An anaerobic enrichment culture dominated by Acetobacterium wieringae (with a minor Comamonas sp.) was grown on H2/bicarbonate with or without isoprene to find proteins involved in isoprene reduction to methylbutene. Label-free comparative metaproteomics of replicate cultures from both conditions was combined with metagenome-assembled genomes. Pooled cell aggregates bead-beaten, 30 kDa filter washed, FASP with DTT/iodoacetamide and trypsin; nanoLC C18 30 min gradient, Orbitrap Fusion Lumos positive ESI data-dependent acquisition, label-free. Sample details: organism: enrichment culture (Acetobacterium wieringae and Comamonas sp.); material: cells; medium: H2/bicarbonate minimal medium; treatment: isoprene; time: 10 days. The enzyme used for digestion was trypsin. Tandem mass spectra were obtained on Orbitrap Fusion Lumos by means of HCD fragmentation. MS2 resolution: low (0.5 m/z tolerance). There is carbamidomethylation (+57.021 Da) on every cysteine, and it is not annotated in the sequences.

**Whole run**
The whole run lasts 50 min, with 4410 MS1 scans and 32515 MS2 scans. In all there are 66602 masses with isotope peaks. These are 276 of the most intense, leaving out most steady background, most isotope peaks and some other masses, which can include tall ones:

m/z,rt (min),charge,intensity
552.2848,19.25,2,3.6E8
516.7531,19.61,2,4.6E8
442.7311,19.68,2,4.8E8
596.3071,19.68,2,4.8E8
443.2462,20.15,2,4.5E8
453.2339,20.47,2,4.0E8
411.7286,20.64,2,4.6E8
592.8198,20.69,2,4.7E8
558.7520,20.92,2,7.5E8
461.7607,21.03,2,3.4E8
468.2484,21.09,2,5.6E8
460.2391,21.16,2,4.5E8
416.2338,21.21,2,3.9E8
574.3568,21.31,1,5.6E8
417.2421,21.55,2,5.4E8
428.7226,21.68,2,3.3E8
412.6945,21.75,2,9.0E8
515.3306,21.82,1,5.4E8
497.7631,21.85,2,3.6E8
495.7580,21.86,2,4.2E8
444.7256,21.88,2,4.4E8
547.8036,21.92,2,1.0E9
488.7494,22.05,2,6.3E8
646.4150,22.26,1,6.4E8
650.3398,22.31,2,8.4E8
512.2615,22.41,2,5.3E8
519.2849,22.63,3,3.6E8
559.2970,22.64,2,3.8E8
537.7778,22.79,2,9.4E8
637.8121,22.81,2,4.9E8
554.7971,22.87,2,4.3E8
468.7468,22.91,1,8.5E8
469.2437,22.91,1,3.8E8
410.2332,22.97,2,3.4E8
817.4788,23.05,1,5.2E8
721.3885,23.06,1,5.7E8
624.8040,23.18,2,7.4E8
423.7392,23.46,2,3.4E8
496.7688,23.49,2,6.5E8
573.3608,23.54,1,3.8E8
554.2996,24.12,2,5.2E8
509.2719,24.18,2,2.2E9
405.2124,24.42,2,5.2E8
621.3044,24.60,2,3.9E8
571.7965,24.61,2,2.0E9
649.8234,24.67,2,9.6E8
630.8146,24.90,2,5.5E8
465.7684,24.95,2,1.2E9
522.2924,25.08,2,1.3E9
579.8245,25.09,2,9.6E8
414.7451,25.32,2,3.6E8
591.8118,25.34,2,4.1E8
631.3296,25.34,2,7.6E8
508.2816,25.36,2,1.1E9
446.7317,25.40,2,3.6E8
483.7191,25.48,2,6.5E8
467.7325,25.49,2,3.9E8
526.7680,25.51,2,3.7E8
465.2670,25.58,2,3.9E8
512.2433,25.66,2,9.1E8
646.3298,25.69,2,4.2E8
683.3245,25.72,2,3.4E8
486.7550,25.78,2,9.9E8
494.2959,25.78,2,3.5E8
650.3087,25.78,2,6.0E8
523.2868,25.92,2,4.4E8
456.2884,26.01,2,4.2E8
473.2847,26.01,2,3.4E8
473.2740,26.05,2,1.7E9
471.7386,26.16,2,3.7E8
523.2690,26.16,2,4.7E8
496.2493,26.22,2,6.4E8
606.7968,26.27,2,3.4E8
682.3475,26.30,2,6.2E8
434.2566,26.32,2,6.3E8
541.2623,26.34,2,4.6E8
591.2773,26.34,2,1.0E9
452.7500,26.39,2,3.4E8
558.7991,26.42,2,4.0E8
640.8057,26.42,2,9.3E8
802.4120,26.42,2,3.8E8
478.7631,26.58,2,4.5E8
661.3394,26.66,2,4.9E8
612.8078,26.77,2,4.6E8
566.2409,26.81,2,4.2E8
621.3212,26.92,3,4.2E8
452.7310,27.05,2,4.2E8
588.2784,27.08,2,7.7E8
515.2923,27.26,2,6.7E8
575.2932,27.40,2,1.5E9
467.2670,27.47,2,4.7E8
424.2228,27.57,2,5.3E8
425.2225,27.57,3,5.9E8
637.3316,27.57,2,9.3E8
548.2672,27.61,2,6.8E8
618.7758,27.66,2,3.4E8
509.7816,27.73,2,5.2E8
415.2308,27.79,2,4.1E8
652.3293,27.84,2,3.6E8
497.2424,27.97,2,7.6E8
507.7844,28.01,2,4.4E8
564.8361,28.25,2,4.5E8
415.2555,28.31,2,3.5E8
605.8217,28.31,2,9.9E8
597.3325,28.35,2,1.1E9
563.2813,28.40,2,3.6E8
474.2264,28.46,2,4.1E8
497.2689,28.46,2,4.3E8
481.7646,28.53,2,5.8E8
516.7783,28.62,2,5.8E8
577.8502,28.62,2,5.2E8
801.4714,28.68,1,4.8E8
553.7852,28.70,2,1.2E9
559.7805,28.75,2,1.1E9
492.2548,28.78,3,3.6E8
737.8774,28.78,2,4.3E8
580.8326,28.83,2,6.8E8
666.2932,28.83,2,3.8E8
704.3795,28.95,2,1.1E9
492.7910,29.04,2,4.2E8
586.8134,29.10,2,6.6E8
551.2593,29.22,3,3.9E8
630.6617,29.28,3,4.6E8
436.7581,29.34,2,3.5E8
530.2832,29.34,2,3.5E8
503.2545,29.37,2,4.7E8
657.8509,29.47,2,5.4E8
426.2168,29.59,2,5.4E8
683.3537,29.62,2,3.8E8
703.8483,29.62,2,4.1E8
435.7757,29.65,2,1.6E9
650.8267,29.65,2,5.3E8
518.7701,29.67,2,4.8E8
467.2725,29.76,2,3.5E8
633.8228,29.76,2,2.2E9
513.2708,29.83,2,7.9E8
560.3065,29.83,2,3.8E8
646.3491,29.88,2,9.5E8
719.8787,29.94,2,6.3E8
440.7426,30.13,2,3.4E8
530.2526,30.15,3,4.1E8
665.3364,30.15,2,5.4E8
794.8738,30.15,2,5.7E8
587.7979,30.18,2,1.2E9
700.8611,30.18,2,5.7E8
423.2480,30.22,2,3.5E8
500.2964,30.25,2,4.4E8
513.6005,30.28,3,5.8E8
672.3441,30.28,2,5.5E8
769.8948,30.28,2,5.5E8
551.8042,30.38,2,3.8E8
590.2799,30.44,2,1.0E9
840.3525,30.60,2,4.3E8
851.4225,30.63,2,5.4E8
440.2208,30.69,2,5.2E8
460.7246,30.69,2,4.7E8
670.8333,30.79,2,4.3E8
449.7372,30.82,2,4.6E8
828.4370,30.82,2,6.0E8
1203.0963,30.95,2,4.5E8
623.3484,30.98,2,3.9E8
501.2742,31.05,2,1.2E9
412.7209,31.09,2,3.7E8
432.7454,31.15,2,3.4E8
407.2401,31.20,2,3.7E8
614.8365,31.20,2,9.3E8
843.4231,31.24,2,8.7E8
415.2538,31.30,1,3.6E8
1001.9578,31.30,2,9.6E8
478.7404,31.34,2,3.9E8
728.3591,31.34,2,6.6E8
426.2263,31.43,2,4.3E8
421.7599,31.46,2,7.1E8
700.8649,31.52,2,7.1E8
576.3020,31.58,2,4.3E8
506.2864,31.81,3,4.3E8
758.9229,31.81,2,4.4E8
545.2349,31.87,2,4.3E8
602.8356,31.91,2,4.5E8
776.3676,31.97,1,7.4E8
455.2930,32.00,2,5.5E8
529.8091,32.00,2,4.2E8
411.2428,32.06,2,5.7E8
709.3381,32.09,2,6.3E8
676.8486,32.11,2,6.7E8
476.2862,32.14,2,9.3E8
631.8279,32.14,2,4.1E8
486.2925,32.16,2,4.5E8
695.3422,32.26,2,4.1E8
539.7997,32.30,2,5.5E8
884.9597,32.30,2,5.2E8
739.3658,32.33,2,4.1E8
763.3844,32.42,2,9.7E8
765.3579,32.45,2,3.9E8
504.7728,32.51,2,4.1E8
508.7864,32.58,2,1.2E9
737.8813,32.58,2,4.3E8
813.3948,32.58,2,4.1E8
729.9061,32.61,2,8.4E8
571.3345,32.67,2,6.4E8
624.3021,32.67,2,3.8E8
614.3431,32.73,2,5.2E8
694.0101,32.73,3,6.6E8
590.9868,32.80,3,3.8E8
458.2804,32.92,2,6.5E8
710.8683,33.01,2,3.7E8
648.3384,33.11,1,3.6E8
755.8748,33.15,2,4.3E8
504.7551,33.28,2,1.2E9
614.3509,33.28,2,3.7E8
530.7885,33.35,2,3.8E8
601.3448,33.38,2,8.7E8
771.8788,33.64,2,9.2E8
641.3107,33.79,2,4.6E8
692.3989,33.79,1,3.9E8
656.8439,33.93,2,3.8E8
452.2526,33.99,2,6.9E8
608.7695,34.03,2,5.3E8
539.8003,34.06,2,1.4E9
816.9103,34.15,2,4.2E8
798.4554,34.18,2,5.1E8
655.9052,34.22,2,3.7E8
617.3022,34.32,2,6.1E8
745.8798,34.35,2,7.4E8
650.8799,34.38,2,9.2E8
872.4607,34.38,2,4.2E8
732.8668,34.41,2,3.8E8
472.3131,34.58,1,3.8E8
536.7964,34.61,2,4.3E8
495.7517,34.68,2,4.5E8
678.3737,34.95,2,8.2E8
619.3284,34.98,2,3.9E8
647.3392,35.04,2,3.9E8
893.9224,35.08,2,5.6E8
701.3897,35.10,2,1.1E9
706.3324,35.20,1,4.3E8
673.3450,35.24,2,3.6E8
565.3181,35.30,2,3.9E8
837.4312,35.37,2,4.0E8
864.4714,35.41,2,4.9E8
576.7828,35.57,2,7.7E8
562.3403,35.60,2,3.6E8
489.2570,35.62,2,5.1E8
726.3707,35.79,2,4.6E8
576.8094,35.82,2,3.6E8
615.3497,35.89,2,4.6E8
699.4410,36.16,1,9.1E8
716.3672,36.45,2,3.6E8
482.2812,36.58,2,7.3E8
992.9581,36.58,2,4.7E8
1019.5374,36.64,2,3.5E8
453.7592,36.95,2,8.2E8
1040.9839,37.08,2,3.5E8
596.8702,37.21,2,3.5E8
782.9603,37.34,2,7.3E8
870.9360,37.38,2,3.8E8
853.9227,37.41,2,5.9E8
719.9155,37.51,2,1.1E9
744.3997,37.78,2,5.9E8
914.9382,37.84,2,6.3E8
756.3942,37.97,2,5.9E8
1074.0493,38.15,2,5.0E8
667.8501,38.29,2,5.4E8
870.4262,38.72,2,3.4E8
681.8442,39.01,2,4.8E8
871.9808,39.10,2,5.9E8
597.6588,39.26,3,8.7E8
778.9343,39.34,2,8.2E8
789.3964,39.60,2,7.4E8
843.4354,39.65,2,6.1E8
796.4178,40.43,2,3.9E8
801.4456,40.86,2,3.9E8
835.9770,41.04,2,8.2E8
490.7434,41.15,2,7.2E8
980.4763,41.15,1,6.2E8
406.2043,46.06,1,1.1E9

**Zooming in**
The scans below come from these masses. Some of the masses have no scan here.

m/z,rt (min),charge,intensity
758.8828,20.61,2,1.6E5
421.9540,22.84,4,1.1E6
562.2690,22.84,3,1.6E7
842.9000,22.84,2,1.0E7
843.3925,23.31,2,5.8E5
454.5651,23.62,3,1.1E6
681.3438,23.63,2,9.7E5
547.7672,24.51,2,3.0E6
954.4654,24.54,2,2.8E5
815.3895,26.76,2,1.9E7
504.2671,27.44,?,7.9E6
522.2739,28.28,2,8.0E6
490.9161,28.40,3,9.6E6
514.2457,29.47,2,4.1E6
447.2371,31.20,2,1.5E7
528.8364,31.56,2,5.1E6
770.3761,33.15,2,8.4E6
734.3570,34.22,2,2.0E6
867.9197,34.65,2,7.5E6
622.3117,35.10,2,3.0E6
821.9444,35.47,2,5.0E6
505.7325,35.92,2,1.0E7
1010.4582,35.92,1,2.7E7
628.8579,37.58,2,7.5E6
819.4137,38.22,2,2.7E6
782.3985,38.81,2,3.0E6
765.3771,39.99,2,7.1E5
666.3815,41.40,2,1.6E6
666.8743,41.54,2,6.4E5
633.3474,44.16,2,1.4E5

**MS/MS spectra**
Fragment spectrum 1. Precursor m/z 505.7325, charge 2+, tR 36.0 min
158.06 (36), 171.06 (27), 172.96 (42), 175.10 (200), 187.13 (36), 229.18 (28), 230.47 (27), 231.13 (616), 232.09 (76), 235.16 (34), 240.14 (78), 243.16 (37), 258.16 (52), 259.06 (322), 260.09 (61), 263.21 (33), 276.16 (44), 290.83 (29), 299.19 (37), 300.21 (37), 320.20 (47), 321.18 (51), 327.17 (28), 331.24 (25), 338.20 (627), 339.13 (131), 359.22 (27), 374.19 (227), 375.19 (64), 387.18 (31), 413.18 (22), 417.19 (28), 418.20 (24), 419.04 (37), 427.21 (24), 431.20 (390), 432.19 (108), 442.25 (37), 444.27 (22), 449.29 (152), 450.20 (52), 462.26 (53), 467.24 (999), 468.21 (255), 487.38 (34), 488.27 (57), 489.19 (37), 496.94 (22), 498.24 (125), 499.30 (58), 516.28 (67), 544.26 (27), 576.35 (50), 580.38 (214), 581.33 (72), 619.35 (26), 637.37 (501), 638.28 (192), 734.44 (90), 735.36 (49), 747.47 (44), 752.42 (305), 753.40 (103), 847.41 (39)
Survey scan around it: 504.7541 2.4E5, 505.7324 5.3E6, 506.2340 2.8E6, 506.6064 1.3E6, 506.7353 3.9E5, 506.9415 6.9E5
Likeliest peptide: (pyro)-QFDGLEYR
Certainty: 99%
Marked peaks: 175.10 [y1] | 231.13 [a2] | 259.06 [b2] | 320.20 [y2-H2O] | 321.18 [y2-NH3] | 338.20 [y2] | 374.19 [b3] | 375.19 [b3+i] | 413.18 [b4-H2O] | 431.20 [b4] | 432.19 [b4+i] | 449.29 [y3-H2O] | 467.24 [y3] | 468.21 [y3+i] | 516.28 [a5] | 544.26 [b5] | 580.38 [y4] | 581.33 [y4+i] | 619.35 [y5-H2O] | 637.37 [y5] | 638.28 [y5+i] | 734.44 [y6-H2O] | 752.42 [y6] | 753.40 [y6+i]

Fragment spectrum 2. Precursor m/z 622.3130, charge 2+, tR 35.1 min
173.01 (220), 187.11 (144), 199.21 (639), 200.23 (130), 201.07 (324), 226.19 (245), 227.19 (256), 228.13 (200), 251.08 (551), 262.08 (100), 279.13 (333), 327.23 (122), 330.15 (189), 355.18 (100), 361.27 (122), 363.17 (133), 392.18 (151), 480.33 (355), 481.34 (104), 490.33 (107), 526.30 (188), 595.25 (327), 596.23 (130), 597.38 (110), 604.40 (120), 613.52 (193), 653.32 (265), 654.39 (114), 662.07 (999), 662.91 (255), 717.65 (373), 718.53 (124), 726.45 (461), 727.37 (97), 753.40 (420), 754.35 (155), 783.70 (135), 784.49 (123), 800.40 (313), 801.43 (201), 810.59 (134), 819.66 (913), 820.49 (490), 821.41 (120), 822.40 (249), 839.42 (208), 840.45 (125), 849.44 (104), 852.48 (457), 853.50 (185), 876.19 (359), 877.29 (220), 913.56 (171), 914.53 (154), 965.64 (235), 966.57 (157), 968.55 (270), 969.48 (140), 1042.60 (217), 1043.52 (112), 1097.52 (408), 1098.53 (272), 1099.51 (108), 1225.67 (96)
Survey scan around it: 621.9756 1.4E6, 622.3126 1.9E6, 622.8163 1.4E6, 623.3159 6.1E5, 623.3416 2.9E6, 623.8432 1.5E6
Likeliest peptide: DYLVNLYTDK
Certainty: 99%
Marked peaks: 251.08 [a2] | 262.08 [y2] | 279.13 [b2] | 363.17 [y3] | 392.18 [b3] | 526.30 [y4] | 613.52 [prec-H2O²⁺] | 753.40 [y6] | 754.35 [y6+i] | 852.48 [y7] | 853.50 [y7+i] | 965.64 [y8] | 966.57 [y8+i] | 1097.52 [b9] | 1098.53 [b9+i]

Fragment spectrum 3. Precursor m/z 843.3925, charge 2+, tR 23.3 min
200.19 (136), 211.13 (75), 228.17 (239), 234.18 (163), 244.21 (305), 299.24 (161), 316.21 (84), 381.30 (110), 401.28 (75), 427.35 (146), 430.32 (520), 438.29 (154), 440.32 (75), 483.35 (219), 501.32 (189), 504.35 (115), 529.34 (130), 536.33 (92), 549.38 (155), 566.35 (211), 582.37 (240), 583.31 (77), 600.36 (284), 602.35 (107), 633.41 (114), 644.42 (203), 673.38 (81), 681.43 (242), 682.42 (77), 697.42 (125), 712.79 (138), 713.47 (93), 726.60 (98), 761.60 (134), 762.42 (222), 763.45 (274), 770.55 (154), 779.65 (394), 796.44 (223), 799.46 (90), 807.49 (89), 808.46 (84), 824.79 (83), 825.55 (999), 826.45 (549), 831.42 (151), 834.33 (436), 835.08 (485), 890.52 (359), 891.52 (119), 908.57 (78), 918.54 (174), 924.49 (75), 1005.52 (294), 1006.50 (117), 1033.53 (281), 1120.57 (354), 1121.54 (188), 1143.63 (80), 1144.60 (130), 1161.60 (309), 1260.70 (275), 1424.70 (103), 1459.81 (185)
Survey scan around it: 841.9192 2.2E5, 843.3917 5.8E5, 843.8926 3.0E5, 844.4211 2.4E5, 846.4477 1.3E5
Likeliest peptide: FRAEEEKN(deam)DQGFSK
Certainty: 98%
Marked peaks: 234.18 [y2] | 381.30 [y3] | 438.29 [y4] | 504.35 [b4] | 549.38 [y5-NH3] | 566.35 [y5] | 633.41 [b5] | 681.43 [y6] | 682.42 [y6+i] | 762.42 [b6] | 796.44 [y7] | 834.33 [prec-H2O²⁺] | 890.52 [b7] | 891.52 [b7+i] | 924.49 [y8] | 1005.52 [b8] | 1006.50 [b8+i] | 1120.57 [b9] | 1121.54 [b9+i] | 1424.70 [a12]

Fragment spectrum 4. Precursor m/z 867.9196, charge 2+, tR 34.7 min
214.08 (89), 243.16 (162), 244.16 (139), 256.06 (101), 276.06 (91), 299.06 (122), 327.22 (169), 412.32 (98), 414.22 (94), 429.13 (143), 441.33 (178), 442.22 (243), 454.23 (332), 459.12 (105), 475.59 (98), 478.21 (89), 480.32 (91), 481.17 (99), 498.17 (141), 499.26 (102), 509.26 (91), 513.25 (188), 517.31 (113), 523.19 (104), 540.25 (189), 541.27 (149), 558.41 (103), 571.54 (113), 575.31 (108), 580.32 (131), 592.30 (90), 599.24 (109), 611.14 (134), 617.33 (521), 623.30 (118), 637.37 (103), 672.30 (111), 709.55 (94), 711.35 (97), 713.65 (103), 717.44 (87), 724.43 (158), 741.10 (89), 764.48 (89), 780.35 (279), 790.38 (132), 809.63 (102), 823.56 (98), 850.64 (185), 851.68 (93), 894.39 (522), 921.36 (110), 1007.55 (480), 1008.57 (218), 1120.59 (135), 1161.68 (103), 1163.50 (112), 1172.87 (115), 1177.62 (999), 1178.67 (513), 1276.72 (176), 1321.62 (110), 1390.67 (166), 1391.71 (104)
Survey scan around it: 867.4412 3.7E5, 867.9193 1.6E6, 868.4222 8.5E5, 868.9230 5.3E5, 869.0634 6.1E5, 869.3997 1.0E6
Likeliest peptide: ESGANVGLINYYYGSK
Certainty: 99%
Marked peaks: 256.06 [b3-H2O] | 327.22 [b4-H2O] | 442.22 [b5-NH3] | 454.23 [y4] | 459.12 [b5] | 540.25 [b6-H2O] | 558.41 [b6] | 617.33 [y5] | 711.35 [b8-NH3] | 780.35 [y6] | 894.39 [y7] | 1007.55 [y8] | 1008.57 [y8+i] | 1120.59 [y9] | 1177.62 [y10] | 1178.67 [y10+i] | 1276.72 [y11] | 1390.67 [y12] | 1391.71 [y12+i]

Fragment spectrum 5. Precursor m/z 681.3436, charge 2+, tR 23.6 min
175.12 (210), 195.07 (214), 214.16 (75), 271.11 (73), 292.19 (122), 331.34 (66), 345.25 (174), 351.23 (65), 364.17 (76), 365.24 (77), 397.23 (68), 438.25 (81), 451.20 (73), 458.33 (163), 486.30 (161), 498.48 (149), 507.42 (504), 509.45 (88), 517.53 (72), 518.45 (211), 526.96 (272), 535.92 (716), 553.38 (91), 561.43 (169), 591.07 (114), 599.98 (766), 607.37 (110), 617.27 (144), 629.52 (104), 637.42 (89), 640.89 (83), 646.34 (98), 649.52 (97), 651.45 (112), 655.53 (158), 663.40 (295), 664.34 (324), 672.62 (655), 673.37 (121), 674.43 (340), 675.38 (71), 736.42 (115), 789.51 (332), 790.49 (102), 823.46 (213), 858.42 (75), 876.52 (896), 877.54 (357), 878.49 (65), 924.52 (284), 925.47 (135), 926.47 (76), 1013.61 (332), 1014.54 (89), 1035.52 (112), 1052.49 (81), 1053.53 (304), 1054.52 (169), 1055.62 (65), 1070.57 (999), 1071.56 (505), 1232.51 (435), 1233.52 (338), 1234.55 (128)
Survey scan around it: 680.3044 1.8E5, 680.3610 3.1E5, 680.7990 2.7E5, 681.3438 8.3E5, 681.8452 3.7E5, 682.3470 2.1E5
Likeliest peptide: YKGHSDISEGLR
Certainty: 99%
Marked peaks: 175.12 [y1] | 271.11 [y2-NH3] | 292.19 [b2] | 331.34 [b3-H2O] | 345.25 [y3] | 458.33 [a4] | 486.30 [b4] | 498.48 [y9-H2O²⁺] | 507.42 [y9²⁺] | 509.45 [b9²⁺] | 526.96 [y10-H2O²⁺] | 535.92 [y10²⁺] | 561.43 [y5] | 599.98 [y11²⁺] | 672.62 [prec-H2O²⁺] | 674.43 [y6] | 675.38 [y6+i] | 789.51 [y7] | 790.49 [y7+i] | 858.42 [y8-H2O] | 876.52 [y8] | 877.54 [y8+i] | 1013.61 [y9] | 1014.54 [y9+i] | 1053.53 [y10-NH3] | 1054.52 [y10-NH3+i] | 1070.57 [y10] | 1071.56 [y10+i]

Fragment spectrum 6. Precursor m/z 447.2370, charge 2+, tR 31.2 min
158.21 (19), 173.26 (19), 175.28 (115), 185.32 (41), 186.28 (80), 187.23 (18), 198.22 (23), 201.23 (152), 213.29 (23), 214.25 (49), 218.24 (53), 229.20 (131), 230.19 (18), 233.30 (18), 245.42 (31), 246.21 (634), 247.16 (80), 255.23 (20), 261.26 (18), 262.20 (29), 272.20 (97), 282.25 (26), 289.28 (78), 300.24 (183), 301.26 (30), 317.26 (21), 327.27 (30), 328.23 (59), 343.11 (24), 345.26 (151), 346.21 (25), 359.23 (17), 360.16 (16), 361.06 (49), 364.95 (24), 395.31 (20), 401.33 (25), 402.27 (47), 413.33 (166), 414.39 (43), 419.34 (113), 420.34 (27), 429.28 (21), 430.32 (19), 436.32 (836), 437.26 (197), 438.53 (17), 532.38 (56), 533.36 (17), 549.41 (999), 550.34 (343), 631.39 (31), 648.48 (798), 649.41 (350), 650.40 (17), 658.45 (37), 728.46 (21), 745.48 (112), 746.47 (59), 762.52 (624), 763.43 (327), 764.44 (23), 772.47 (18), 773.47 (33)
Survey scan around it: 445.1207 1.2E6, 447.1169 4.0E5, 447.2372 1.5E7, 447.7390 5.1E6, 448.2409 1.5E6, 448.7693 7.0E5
Likeliest peptide: MNVIFNR
Certainty: 99%
Marked peaks: 175.28 [y1] | 218.24 [a2] | 229.20 [b2-NH3] | 246.21 [b2] | 272.20 [y2-NH3] | 289.28 [y2] | 317.26 [a3] | 327.27 [b3-H2O] | 328.23 [b3-NH3] | 345.26 [b3] | 419.34 [y3-NH3] | 420.34 [y3-NH3+i] | 436.32 [y3] | 437.26 [y3+i] | 532.38 [y4-NH3] | 533.36 [y4-NH3+i] | 549.41 [y4] | 550.34 [y4+i] | 648.48 [y5] | 649.41 [y5+i] | 745.48 [y6-NH3] | 746.47 [y6-NH3+i] | 762.52 [y6] | 763.43 [y6+i]

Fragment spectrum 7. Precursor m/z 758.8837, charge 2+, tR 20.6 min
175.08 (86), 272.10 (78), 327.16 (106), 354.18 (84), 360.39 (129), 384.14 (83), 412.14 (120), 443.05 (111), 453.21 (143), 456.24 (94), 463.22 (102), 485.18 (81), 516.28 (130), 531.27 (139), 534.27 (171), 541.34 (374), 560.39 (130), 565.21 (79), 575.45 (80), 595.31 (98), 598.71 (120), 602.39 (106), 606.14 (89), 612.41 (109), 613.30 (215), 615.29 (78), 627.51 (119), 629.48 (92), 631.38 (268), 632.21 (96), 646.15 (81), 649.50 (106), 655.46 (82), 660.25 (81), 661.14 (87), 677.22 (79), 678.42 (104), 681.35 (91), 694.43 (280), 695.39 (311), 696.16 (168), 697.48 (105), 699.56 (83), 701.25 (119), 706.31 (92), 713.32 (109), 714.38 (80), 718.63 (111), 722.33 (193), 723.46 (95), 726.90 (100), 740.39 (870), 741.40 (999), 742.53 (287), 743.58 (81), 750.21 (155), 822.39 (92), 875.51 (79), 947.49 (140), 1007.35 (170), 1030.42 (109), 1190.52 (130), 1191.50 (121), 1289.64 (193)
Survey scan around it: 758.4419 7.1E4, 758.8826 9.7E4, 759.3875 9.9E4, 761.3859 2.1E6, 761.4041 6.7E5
Likeliest peptide: KVVDQEQDNQSVK
Certainty: 90%
Marked peaks: 327.16 [b3] | 575.45 [y5] | 681.35 [b6-H2O] | 699.56 [b6] | 750.21 [prec-H2O²⁺] | 947.49 [y8] | 1190.52 [y10] | 1191.50 [y10+i] | 1289.64 [y11]

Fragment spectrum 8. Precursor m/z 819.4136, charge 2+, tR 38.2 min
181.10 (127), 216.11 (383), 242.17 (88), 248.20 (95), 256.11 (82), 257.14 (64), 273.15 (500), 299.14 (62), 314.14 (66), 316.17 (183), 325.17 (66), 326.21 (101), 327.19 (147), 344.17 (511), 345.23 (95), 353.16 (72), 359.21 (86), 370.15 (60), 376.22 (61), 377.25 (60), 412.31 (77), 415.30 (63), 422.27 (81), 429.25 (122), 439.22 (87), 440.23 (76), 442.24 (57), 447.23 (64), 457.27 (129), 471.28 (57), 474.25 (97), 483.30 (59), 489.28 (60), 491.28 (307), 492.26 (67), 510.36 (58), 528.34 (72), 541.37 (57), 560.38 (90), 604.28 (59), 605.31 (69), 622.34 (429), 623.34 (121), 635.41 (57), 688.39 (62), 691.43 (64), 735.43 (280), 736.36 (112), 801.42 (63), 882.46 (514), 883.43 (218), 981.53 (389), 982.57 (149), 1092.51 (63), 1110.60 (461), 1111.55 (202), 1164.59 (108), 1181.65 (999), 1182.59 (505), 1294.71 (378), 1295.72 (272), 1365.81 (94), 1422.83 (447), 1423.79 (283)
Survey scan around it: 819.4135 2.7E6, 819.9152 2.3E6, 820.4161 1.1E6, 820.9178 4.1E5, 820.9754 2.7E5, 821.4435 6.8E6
Likeliest peptide: SQGAIAEVFLMNETK
Certainty: 99%
Marked peaks: 216.11 [b2] | 248.20 [y2] | 256.11 [b3-NH3] | 273.15 [b3] | 316.17 [a4] | 326.21 [b4-H2O] | 327.19 [b4-NH3] | 344.17 [b4] | 359.21 [y3-H2O] | 377.25 [y3] | 429.25 [a5] | 439.22 [b5-H2O] | 457.27 [b5] | 474.25 [y4-NH3] | 491.28 [y4] | 492.26 [y4+i] | 510.36 [b6-H2O] | 528.34 [b6] | 604.28 [y5-H2O] | 605.31 [y5-NH3] | 622.34 [y5] | 623.34 [y5+i] | 735.43 [y6] | 736.36 [y6+i] | 882.46 [y7] | 883.43 [y7+i] | 981.53 [y8] | 982.57 [y8+i] | 1092.51 [y9-H2O] | 1110.60 [y9] | 1111.55 [y9+i] | 1164.59 [y10-NH3] | 1181.65 [y10] | 1182.59 [y10+i] | 1294.71 [y11] | 1295.72 [y11+i] | 1365.81 [y12] | 1422.83 [y13] | 1423.79 [y13+i]

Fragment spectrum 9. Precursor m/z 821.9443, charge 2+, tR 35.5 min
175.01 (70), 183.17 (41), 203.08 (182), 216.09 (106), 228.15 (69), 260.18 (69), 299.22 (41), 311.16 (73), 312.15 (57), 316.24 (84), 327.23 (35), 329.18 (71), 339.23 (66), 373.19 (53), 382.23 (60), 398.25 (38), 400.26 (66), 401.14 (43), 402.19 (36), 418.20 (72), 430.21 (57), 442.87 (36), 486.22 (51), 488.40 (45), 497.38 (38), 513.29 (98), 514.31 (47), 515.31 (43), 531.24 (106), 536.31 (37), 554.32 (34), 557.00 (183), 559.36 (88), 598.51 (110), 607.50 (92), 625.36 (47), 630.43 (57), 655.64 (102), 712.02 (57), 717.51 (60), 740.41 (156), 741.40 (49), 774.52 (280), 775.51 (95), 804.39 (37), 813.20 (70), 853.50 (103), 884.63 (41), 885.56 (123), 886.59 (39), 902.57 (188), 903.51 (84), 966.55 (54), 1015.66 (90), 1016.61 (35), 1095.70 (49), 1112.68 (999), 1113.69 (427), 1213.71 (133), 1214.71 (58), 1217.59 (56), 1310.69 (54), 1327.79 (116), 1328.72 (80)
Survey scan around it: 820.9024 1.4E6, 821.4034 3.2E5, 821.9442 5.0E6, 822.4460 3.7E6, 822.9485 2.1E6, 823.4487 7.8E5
Likeliest peptide: MALNTPIQGSAADIIK
Certainty: 99%
Marked peaks: 203.08 [b2] | 260.18 [y2] | 299.22 [b3-NH3] | 316.24 [b3] | 373.19 [y3] | 430.21 [b4] | 488.40 [y4] | 513.29 [b5-H2O] | 531.24 [b5] | 557.00 [y11²⁺] | 559.36 [y5] | 598.51 [y12-H2O²⁺] | 607.50 [y12²⁺] | 630.43 [y6] | 655.64 [y13-H2O²⁺] | 717.51 [y7] | 774.52 [y8] | 775.51 [y8+i] | 884.63 [y9-H2O] | 885.56 [y9-NH3] | 886.59 [y9-NH3+i] | 902.57 [y9] | 903.51 [y9+i] | 1015.66 [y10] | 1016.61 [y10+i] | 1095.70 [y11-NH3] | 1112.68 [y11] | 1113.69 [y11+i] | 1213.71 [y12] | 1214.71 [y12+i] | 1310.69 [y13-NH3] | 1327.79 [y13] | 1328.72 [y13+i]

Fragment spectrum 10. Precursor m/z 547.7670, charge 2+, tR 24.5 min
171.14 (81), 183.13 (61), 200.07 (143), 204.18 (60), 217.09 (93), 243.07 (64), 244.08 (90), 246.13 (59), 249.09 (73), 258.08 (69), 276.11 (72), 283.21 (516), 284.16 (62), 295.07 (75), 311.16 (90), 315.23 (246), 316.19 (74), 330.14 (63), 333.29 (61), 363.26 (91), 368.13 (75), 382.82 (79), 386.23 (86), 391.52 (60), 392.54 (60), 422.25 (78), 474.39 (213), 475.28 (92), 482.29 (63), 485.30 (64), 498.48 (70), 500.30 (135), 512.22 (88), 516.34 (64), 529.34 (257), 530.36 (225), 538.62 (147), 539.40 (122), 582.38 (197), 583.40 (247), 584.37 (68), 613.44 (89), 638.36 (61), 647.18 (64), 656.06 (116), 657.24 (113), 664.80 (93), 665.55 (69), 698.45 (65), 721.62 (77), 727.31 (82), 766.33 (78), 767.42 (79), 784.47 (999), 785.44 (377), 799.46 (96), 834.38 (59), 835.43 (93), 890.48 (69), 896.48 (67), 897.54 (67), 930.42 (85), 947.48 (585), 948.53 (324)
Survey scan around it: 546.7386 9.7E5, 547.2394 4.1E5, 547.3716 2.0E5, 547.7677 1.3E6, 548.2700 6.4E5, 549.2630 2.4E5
Likeliest peptide: FYGNLHSEK
Certainty: 99%
Marked peaks: 276.11 [y2] | 283.21 [a2] | 311.16 [b2] | 363.26 [y3] | 368.13 [b3] | 474.39 [y8²⁺] | 500.30 [y4] | 538.62 [prec-H2O²⁺] | 613.44 [y5] | 727.31 [y6] | 767.42 [y7-NH3] | 784.47 [y7] | 785.44 [y7+i] | 930.42 [b8-H2O] | 947.48 [y8]

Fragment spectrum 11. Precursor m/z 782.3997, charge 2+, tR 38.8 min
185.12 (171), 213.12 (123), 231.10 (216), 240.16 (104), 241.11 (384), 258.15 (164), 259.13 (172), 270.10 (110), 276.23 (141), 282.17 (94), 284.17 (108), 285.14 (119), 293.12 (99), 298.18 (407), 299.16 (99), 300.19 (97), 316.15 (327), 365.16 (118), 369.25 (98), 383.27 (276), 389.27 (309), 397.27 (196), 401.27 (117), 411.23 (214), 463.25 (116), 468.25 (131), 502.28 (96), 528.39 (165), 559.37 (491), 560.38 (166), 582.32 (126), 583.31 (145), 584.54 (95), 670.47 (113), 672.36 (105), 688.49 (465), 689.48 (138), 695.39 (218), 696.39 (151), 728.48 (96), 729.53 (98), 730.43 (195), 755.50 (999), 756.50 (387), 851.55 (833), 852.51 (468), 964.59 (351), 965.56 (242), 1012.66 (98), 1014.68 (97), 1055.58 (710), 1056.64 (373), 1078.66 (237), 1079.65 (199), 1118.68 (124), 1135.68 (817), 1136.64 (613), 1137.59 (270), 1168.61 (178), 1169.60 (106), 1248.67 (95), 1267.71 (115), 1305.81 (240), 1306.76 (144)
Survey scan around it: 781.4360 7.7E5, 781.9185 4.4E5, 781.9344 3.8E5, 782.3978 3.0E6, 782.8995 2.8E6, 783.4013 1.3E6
Likeliest peptide: EEGLGNLYEGLLEK
Certainty: 99%
Marked peaks: 231.10 [a2] | 241.11 [b2-H2O] | 259.13 [b2] | 276.23 [y2] | 298.18 [b3-H2O] | 316.15 [b3] | 389.27 [y3] | 401.27 [a4] | 411.23 [b4-H2O] | 468.25 [b5-H2O] | 502.28 [y4] | 559.37 [y5] | 560.38 [y5+i] | 582.32 [b6-H2O] | 583.31 [b6-NH3] | 670.47 [y6-H2O] | 688.49 [y6] | 689.48 [y6+i] | 695.39 [b7-H2O] | 851.55 [y7] | 852.51 [y7+i] | 964.59 [y8] | 965.56 [y8+i] | 1078.66 [y9] | 1079.65 [y9+i] | 1118.68 [y10-NH3] | 1135.68 [y10] | 1136.64 [y10+i] | 1248.67 [y11] | 1305.81 [y12] | 1306.76 [y12+i]

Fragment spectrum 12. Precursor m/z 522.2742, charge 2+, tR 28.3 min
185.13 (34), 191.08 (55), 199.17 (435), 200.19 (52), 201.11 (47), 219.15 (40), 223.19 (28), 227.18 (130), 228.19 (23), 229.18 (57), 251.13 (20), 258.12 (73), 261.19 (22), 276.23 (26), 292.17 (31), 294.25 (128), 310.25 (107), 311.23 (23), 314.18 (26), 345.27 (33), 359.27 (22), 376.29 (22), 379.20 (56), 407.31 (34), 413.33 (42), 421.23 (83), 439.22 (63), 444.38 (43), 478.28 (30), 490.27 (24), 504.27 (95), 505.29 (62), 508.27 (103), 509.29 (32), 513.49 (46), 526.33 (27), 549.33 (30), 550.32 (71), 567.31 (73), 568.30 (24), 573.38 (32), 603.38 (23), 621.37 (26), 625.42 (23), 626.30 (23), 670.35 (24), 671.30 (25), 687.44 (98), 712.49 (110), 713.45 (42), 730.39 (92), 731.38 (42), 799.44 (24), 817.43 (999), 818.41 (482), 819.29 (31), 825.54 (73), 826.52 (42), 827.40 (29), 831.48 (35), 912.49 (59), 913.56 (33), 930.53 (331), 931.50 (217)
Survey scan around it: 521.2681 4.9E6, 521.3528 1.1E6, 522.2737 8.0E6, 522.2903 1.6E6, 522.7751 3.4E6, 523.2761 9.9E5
Likeliest peptide: ILSYQEYK
Certainty: 98%
Marked peaks: 199.17 [a2] | 227.18 [b2] | 292.17 [y2-H2O] | 310.25 [y2] | 314.18 [b3] | 421.23 [y3-H2O] | 439.22 [y3] | 549.33 [y4-H2O] | 550.32 [y4-NH3] | 567.31 [y4] | 568.30 [y4+i] | 730.39 [y5] | 731.38 [y5+i] | 799.44 [y6-H2O] | 817.43 [y6] | 818.41 [y6+i] | 912.49 [y7-H2O] | 930.53 [y7] | 931.50 [y7+i]

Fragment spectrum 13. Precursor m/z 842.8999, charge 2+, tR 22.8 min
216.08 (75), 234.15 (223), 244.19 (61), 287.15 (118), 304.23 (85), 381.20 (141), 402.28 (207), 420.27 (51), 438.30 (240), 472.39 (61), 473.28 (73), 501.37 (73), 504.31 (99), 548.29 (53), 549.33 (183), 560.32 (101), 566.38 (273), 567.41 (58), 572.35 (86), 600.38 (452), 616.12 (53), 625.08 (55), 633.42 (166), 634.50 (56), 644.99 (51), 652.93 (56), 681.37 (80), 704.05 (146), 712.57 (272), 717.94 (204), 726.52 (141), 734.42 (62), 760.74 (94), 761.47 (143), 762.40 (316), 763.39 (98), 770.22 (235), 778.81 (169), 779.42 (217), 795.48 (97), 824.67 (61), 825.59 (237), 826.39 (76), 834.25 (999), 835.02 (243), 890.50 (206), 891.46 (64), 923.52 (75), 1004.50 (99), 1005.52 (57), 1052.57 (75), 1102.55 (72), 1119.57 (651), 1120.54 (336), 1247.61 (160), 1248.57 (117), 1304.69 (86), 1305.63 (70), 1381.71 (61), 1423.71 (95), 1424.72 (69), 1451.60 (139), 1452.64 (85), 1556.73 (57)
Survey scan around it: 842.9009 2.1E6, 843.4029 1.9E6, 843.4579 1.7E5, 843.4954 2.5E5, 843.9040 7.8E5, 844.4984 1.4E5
Compared with scan 3, this peptide measures about 0.99 Da lighter. Shared peaks include scan 3's b5, b6, b7, y2, y3, y4, y5 and y6.
Likeliest peptide: FRAEEEKNDQGFSK
Certainty: 99%
Marked peaks: 234.15 [y2] | 287.15 [b2-NH3] | 304.23 [b2] | 381.20 [y3] | 420.27 [y4-H2O] | 438.30 [y4] | 504.31 [b4] | 548.29 [y5-H2O] | 549.33 [y5-NH3] | 560.32 [b9²⁺] | 566.38 [y5] | 567.41 [y5+i] | 633.42 [b5] | 634.50 [b5+i] | 652.93 [b11²⁺] | 681.37 [y6] | 726.52 [b12²⁺] | 734.42 [a6] | 762.40 [b6] | 763.39 [b6+i] | 795.48 [y7] | 834.25 [prec-H2O²⁺] | 890.50 [b7] | 891.46 [b7+i] | 923.52 [y8] | 1004.50 [b8] | 1005.52 [b8+i] | 1052.57 [y9] | 1102.55 [b9-NH3] | 1119.57 [b9] | 1120.54 [b9+i] | 1247.61 [b10] | 1248.57 [b10+i] | 1304.69 [b11] | 1305.63 [b11+i] | 1381.71 [y12] | 1423.71 [a12] | 1451.60 [b12] | 1452.64 [b12+i]

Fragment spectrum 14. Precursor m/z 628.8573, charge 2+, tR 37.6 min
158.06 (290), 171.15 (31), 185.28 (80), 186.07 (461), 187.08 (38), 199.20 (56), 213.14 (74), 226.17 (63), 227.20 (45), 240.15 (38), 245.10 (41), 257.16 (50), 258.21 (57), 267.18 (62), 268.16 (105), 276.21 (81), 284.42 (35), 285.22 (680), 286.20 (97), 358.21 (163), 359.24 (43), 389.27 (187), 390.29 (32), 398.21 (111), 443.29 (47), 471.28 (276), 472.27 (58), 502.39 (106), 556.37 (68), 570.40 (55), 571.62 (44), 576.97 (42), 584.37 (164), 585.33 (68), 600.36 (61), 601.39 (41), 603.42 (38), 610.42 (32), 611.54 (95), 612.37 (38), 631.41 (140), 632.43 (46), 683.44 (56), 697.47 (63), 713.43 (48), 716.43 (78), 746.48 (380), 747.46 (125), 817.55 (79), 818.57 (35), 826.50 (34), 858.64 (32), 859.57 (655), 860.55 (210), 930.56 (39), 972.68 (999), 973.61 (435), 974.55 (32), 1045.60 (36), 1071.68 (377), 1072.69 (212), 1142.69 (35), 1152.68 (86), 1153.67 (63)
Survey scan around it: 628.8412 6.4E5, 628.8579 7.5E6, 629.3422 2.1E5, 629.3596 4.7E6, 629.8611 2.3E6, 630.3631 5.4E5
Likeliest peptide: NAVLIDEIIEK
Certainty: 99%
Marked peaks: 158.06 [a2] | 186.07 [b2] | 257.16 [a3] | 258.21 [y2-H2O] | 267.18 [b3-H2O] | 268.16 [b3-NH3] | 276.21 [y2] | 285.22 [b3] | 389.27 [y3] | 390.29 [y3+i] | 398.21 [b4] | 502.39 [y4] | 631.41 [y5] | 632.43 [y5+i] | 746.48 [y6] | 747.46 [y6+i] | 859.57 [y7] | 860.55 [y7+i] | 972.68 [y8] | 973.61 [y8+i] | 1071.68 [y9] | 1072.69 [y9+i] | 1142.69 [y10]

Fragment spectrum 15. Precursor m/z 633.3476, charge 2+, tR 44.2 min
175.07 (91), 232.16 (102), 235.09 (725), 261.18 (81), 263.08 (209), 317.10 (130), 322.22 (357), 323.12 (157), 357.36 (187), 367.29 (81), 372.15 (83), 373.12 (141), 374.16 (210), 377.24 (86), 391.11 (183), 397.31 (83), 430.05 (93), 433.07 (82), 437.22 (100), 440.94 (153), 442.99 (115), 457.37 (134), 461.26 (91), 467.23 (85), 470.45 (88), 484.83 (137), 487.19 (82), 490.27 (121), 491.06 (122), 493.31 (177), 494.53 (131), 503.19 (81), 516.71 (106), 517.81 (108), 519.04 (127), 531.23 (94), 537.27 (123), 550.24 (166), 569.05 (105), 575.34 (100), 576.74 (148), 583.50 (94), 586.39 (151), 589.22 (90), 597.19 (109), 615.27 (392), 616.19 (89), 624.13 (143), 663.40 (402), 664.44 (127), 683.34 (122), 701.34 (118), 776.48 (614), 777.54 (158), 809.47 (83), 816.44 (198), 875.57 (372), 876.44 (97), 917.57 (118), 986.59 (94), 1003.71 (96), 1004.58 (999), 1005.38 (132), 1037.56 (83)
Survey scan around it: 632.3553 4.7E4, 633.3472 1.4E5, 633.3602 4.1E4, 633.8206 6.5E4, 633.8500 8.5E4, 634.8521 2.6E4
Likeliest peptide: DFQVILLDFR
Certainty: 99%
Marked peaks: 175.07 [y1] | 235.09 [a2] | 263.08 [b2] | 322.22 [y2] | 373.12 [b3-H2O] | 374.16 [b3-NH3] | 391.11 [b3] | 437.22 [y3] | 490.27 [b4] | 550.24 [y4] | 663.40 [y5] | 664.44 [y5+i] | 776.48 [y6] | 777.54 [y6+i] | 875.57 [y7] | 876.44 [y7+i] | 986.59 [y8-NH3] | 1003.71 [y8]

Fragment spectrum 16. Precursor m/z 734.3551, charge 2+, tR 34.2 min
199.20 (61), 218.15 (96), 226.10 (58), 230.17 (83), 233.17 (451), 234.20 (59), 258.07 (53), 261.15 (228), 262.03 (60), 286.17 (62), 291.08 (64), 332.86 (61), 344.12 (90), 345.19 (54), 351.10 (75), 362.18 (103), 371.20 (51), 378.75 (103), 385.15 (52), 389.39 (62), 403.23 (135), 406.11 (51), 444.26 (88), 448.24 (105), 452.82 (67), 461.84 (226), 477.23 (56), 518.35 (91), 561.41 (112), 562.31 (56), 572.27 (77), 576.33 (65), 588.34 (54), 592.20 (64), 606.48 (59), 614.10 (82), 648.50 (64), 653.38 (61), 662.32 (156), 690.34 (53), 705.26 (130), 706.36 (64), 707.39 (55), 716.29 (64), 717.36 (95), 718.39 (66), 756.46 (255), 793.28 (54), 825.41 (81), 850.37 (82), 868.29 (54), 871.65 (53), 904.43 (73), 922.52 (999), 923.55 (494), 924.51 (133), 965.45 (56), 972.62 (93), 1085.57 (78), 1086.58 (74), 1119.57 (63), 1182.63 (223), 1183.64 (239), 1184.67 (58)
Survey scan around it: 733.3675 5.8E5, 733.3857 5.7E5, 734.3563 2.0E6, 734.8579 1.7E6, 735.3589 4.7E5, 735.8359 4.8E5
Likeliest peptide: DGLPYPYTIDDAK
Certainty: 99%
Marked peaks: 218.15 [y2] | 286.17 [b3] | 448.24 [y4] | 461.84 [y8²⁺] | 518.35 [a5] | 561.41 [y5] | 562.31 [y5+i] | 648.50 [y11²⁺] | 662.32 [y6] | 825.41 [y7] | 904.43 [y8-H2O] | 922.52 [y8] | 923.55 [y8+i] | 1085.57 [y9] | 1182.63 [y10]

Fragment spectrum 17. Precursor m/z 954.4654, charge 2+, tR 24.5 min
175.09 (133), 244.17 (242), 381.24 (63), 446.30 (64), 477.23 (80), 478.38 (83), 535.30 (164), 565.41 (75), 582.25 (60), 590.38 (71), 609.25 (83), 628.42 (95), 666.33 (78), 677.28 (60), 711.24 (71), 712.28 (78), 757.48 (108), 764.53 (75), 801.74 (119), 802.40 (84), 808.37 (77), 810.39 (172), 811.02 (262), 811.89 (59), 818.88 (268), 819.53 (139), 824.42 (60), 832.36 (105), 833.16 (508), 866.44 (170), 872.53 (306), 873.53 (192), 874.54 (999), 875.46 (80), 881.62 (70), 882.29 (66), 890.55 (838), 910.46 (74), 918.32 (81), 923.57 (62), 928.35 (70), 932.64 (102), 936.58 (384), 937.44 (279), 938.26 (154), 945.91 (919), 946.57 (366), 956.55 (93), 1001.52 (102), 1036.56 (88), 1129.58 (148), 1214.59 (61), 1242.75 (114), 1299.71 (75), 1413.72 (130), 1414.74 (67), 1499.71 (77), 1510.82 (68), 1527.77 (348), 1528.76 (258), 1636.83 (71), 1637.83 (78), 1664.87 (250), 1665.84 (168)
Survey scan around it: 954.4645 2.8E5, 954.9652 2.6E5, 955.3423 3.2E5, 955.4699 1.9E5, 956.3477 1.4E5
Likeliest peptide: RGTALEEDEQLGNNHPK
Certainty: 99%
Marked peaks: 244.17 [y2] | 381.24 [y3] | 477.23 [y4-H2O] | 478.38 [y4-NH3] | 565.41 [b10²⁺] | 609.25 [y5] | 628.42 [b6] | 666.33 [y6] | 757.48 [b7] | 764.53 [b14²⁺] | 833.16 [b15²⁺] | 872.53 [b8] | 873.53 [b8+i] | 881.62 [b16²⁺] | 945.91 [prec-H2O²⁺] | 1001.52 [b9] | 1036.56 [y9] | 1129.58 [b10] | 1214.59 [a11] | 1242.75 [b11] | 1299.71 [b12] | 1413.72 [b13] | 1414.74 [b13+i] | 1499.71 [a14] | 1510.82 [b14-NH3] | 1527.77 [b14] | 1528.76 [b14+i] | 1636.83 [a15] | 1664.87 [b15] | 1665.84 [b15+i]

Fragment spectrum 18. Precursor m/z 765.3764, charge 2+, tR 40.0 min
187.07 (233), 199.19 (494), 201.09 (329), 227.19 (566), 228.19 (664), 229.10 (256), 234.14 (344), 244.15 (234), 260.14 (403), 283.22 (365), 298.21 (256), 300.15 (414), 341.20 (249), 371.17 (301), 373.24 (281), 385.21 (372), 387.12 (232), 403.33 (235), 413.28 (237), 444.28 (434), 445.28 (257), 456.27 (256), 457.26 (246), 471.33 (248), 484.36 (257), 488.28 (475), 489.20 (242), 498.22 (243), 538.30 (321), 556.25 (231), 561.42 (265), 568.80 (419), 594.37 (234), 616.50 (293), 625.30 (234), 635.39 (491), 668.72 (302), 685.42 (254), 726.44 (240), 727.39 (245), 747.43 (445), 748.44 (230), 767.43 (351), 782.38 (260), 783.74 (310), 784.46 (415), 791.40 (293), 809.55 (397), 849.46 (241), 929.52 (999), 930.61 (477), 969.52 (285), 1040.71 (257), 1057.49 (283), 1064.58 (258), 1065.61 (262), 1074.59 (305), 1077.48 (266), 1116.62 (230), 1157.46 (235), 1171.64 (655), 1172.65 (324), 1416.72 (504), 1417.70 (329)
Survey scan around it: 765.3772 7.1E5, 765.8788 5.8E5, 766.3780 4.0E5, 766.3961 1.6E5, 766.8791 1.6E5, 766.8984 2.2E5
Likeliest peptide: IGGMNQYMFDIIK
Certainty: 99%
Marked peaks: 228.19 [b3] | 260.14 [y2] | 341.20 [b4-H2O] | 373.24 [y3] | 456.27 [b5-NH3 or y7-H2O²⁺] | 471.33 [y4-NH3] | 488.28 [y4] | 635.39 [y5] | 929.52 [y7] | 930.61 [y7+i] | 1057.49 [y8] | 1157.46 [b10] | 1171.64 [y9] | 1172.65 [y9+i] | 1416.72 [y12] | 1417.70 [y12+i]

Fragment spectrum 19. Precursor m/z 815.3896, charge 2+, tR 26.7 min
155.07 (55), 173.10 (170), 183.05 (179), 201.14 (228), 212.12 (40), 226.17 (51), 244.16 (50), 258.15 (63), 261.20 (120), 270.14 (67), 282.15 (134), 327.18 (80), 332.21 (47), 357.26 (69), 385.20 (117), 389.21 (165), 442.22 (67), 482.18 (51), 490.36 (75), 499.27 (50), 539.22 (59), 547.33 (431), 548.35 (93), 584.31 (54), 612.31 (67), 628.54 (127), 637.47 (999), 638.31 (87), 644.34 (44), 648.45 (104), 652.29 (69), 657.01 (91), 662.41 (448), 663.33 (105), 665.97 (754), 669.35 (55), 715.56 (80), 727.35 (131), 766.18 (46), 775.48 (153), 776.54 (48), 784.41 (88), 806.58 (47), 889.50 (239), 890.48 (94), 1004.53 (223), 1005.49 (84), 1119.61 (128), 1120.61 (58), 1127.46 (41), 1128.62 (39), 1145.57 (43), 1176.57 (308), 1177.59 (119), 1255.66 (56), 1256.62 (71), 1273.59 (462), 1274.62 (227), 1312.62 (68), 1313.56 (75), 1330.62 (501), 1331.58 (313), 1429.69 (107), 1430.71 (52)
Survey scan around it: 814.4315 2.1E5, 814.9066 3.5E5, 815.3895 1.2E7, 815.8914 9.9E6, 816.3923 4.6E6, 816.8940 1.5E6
Likeliest peptide: VTVGPGDDNIDGTGANK
Certainty: 99%
Marked peaks: 173.10 [a2] | 183.05 [b2-H2O] | 201.14 [b2] | 244.16 [y2-NH3] | 261.20 [y2] | 282.15 [b3-H2O] | 332.21 [y3] | 357.26 [b4] | 389.21 [y4] | 490.36 [y5] | 547.33 [y6] | 548.35 [y6+i] | 628.54 [y13-H2O²⁺] | 637.47 [y13²⁺] | 644.34 [y7-H2O] | 657.01 [y14-H2O²⁺] | 662.41 [y7] | 663.33 [y7+i] | 665.97 [y14²⁺] | 715.56 [y15²⁺] | 775.48 [y8] | 776.54 [y8+i] | 806.58 [prec-H2O²⁺] | 889.50 [y9] | 890.48 [y9+i] | 1004.53 [y10] | 1005.49 [y10+i] | 1119.61 [y11] | 1120.61 [y11+i] | 1176.57 [y12] | 1177.59 [y12+i] | 1255.66 [y13-H2O] | 1256.62 [y13-NH3] | 1273.59 [y13] | 1274.62 [y13+i] | 1312.62 [y14-H2O] | 1313.56 [y14-NH3] | 1330.62 [y14] | 1331.58 [y14+i] | 1429.69 [y15] | 1430.71 [y15+i]

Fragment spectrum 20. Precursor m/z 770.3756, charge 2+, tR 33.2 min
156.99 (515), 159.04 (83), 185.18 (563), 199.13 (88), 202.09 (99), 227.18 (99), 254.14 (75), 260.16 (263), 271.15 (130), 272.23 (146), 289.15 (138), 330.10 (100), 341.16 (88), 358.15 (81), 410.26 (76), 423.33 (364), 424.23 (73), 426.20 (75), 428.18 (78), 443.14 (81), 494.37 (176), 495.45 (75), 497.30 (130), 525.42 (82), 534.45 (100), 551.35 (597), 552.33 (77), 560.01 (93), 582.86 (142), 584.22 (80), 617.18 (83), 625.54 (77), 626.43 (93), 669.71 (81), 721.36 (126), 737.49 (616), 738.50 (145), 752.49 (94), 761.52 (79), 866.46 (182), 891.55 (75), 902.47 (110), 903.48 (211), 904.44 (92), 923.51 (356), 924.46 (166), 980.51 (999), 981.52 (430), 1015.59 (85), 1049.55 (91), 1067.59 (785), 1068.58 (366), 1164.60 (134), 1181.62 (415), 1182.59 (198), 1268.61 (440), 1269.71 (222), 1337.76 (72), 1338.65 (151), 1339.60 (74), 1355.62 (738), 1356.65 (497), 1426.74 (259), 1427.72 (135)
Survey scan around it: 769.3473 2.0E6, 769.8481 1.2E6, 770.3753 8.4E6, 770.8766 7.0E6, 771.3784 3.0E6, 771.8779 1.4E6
Likeliest peptide: IASSNSGGEWGAYLK
Certainty: 99%
Marked peaks: 159.04 [imm W] | 185.18 [b2] | 254.14 [b3-H2O] | 260.16 [y2] | 272.23 [b3] | 341.16 [b4-H2O] | 423.33 [y3] | 424.23 [y3+i] | 494.37 [y4] | 495.45 [y4+i] | 525.42 [y10-H2O²⁺] | 534.45 [y10²⁺] | 551.35 [y5] | 552.33 [y5+i] | 737.49 [y6] | 738.50 [y6+i] | 761.52 [prec-H2O²⁺] | 866.46 [y7] | 923.51 [y8] | 924.46 [y8+i] | 980.51 [y9] | 981.52 [y9+i] | 1049.55 [y10-H2O] | 1067.59 [y10] | 1068.58 [y10+i] | 1164.60 [y11-NH3] | 1181.62 [y11] | 1182.59 [y11+i] | 1268.61 [y12] | 1269.71 [y12+i] | 1337.76 [y13-H2O] | 1338.65 [y13-NH3] | 1339.60 [y13-NH3+i] | 1355.62 [y13] | 1356.65 [y13+i] | 1426.74 [y14] | 1427.72 [y14+i]

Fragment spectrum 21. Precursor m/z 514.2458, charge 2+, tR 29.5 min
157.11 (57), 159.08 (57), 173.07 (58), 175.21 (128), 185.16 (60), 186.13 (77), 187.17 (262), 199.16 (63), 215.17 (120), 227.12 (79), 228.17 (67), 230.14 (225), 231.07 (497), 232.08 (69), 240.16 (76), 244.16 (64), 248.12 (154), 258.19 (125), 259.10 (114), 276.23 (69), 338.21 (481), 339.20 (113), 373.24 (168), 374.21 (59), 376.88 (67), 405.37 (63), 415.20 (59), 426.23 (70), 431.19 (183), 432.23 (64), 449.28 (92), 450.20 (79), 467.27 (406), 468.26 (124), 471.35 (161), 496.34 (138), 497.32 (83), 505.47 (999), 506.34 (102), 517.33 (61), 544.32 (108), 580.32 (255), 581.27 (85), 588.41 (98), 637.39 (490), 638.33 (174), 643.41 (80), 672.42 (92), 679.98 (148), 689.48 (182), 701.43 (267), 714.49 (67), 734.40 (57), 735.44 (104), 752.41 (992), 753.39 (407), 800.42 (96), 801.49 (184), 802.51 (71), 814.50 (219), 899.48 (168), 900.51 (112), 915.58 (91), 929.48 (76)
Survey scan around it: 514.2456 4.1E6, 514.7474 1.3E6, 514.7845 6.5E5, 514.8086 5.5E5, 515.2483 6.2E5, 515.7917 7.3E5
Relative to scan 1, this peptide measures about 17.03 Da heavier. Recurring here: scan 1's y1, y2, y3, y4, y5 and y6. Shifted by that mass: that scan's b2 to 276.23.
Likeliest peptide: QFDGLEYR
Certainty: 99%
Marked peaks: 157.11 [y1-H2O] | 175.21 [y1] | 248.12 [a2] | 258.19 [b2-H2O] | 276.23 [b2] | 338.21 [y2] | 373.24 [b3-H2O] | 376.88 [y6²⁺] | 431.19 [b4-NH3] | 432.23 [b4-NH3+i] | 449.28 [y3-H2O] | 467.27 [y3] | 468.26 [y3+i] | 505.47 [prec-H2O²⁺] | 544.32 [b5-NH3] | 580.32 [y4] | 581.27 [y4+i] | 637.39 [y5] | 638.33 [y5+i] | 672.42 [b6-H2O] | 734.40 [y6-H2O] | 752.41 [y6] | 753.39 [y6+i] | 899.48 [y7] | 900.51 [y7+i]

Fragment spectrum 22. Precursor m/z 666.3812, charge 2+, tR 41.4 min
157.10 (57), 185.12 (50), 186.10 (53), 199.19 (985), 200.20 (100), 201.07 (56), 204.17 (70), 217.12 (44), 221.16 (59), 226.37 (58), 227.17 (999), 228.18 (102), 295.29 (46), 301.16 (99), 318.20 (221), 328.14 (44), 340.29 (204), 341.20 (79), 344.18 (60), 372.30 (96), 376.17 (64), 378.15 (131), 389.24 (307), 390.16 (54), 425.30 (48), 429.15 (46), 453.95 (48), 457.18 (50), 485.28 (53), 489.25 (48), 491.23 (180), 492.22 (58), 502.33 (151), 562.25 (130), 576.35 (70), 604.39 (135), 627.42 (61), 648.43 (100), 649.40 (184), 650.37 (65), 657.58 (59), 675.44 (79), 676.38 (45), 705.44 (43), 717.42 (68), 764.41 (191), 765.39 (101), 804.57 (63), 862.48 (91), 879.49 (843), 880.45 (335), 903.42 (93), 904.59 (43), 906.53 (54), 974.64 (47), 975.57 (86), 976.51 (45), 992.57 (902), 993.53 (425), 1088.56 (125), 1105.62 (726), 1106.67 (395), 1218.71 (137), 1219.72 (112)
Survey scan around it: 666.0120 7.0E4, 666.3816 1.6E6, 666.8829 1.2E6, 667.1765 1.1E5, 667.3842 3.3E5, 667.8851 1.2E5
Likeliest peptide: ILIIDDFLANGK
Certainty: 99%
Marked peaks: 186.10 [y2-H2O] | 199.19 [a2] | 204.17 [y2] | 227.17 [b2] | 301.16 [y3-NH3] | 318.20 [y3] | 340.29 [b3] | 372.30 [y4-NH3] | 389.24 [y4] | 390.16 [y4+i] | 425.30 [a4] | 485.28 [y5-NH3] | 502.33 [y5] | 649.40 [y6] | 650.37 [y6+i] | 657.58 [prec-H2O²⁺] | 764.41 [y7] | 765.39 [y7+i] | 862.48 [y8-NH3] | 879.49 [y8] | 880.45 [y8+i] | 974.64 [y9-H2O] | 975.57 [y9-NH3] | 976.51 [y9-NH3+i] | 992.57 [y9] | 993.53 [y9+i] | 1088.56 [y10-NH3] | 1105.62 [y10] | 1106.67 [y10+i] | 1218.71 [y11] | 1219.72 [y11+i]

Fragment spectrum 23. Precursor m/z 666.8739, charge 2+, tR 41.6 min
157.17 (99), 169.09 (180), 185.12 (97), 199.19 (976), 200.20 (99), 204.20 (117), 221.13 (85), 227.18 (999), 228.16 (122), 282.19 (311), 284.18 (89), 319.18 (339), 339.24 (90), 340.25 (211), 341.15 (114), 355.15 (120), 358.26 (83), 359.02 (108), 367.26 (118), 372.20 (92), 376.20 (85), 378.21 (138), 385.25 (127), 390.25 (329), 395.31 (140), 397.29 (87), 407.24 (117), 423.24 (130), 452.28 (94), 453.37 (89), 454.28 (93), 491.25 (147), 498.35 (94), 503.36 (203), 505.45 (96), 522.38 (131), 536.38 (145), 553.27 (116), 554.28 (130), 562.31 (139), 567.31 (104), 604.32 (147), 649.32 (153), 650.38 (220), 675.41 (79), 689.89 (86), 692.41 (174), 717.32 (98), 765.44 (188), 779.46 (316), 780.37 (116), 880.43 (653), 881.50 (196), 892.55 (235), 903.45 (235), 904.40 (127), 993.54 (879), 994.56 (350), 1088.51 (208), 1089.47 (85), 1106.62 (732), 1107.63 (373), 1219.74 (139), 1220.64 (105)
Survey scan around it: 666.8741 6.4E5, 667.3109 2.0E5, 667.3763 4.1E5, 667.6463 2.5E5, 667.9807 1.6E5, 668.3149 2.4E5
Relative to scan 22, the neutral mass is about 0.99 Da heavier. Recurring here: that scan's b2, b3 and y2.
Likeliest peptide: ILIIDDFLAN(deam)GK
Certainty: 98%
Marked peaks: 199.19 [a2] | 204.20 [y2] | 227.18 [b2] | 319.18 [y3] | 340.25 [b3] | 372.20 [y4-H2O] | 390.25 [y4] | 453.37 [b4] | 503.36 [y5] | 650.38 [y6] | 765.44 [y7] | 880.43 [y8] | 881.50 [y8+i] | 993.54 [y9] | 994.56 [y9+i] | 1106.62 [y10] | 1107.63 [y10+i] | 1219.74 [y11] | 1220.64 [y11+i]

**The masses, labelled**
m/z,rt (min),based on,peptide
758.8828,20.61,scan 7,KVVDQEQDNQSVK
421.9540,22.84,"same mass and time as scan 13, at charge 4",FRAEEEKNDQGFSK
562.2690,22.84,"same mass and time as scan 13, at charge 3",FRAEEEKNDQGFSK
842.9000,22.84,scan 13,FRAEEEKNDQGFSK
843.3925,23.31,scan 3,FRAEEEKN(deam)DQGFSK
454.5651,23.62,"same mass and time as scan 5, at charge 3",YKGHSDISEGLR
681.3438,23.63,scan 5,YKGHSDISEGLR
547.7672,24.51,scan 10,FYGNLHSEK
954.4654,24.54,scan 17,RGTALEEDEQLGNNHPK
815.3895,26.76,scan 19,VTVGPGDDNIDGTGANK
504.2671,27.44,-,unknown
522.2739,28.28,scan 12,ILSYQEYK
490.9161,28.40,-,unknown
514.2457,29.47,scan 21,QFDGLEYR
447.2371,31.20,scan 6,MNVIFNR
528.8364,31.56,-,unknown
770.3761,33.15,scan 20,IASSNSGGEWGAYLK
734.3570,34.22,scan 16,DGLPYPYTIDDAK
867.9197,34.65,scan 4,ESGANVGLINYYYGSK
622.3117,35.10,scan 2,DYLVNLYTDK
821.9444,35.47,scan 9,MALNTPIQGSAADIIK
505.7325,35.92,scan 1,(pyro)-QFDGLEYR
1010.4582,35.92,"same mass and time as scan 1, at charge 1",(pyro)-QFDGLEYR
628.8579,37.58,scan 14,NAVLIDEIIEK
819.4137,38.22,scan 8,SQGAIAEVFLMNETK
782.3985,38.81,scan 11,EEGLGNLYEGLLEK
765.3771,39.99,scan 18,IGGMNQYMFDIIK
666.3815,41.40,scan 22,ILIIDDFLANGK
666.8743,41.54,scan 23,ILIIDDFLAN(deam)GK
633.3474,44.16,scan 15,DFQVILLDFR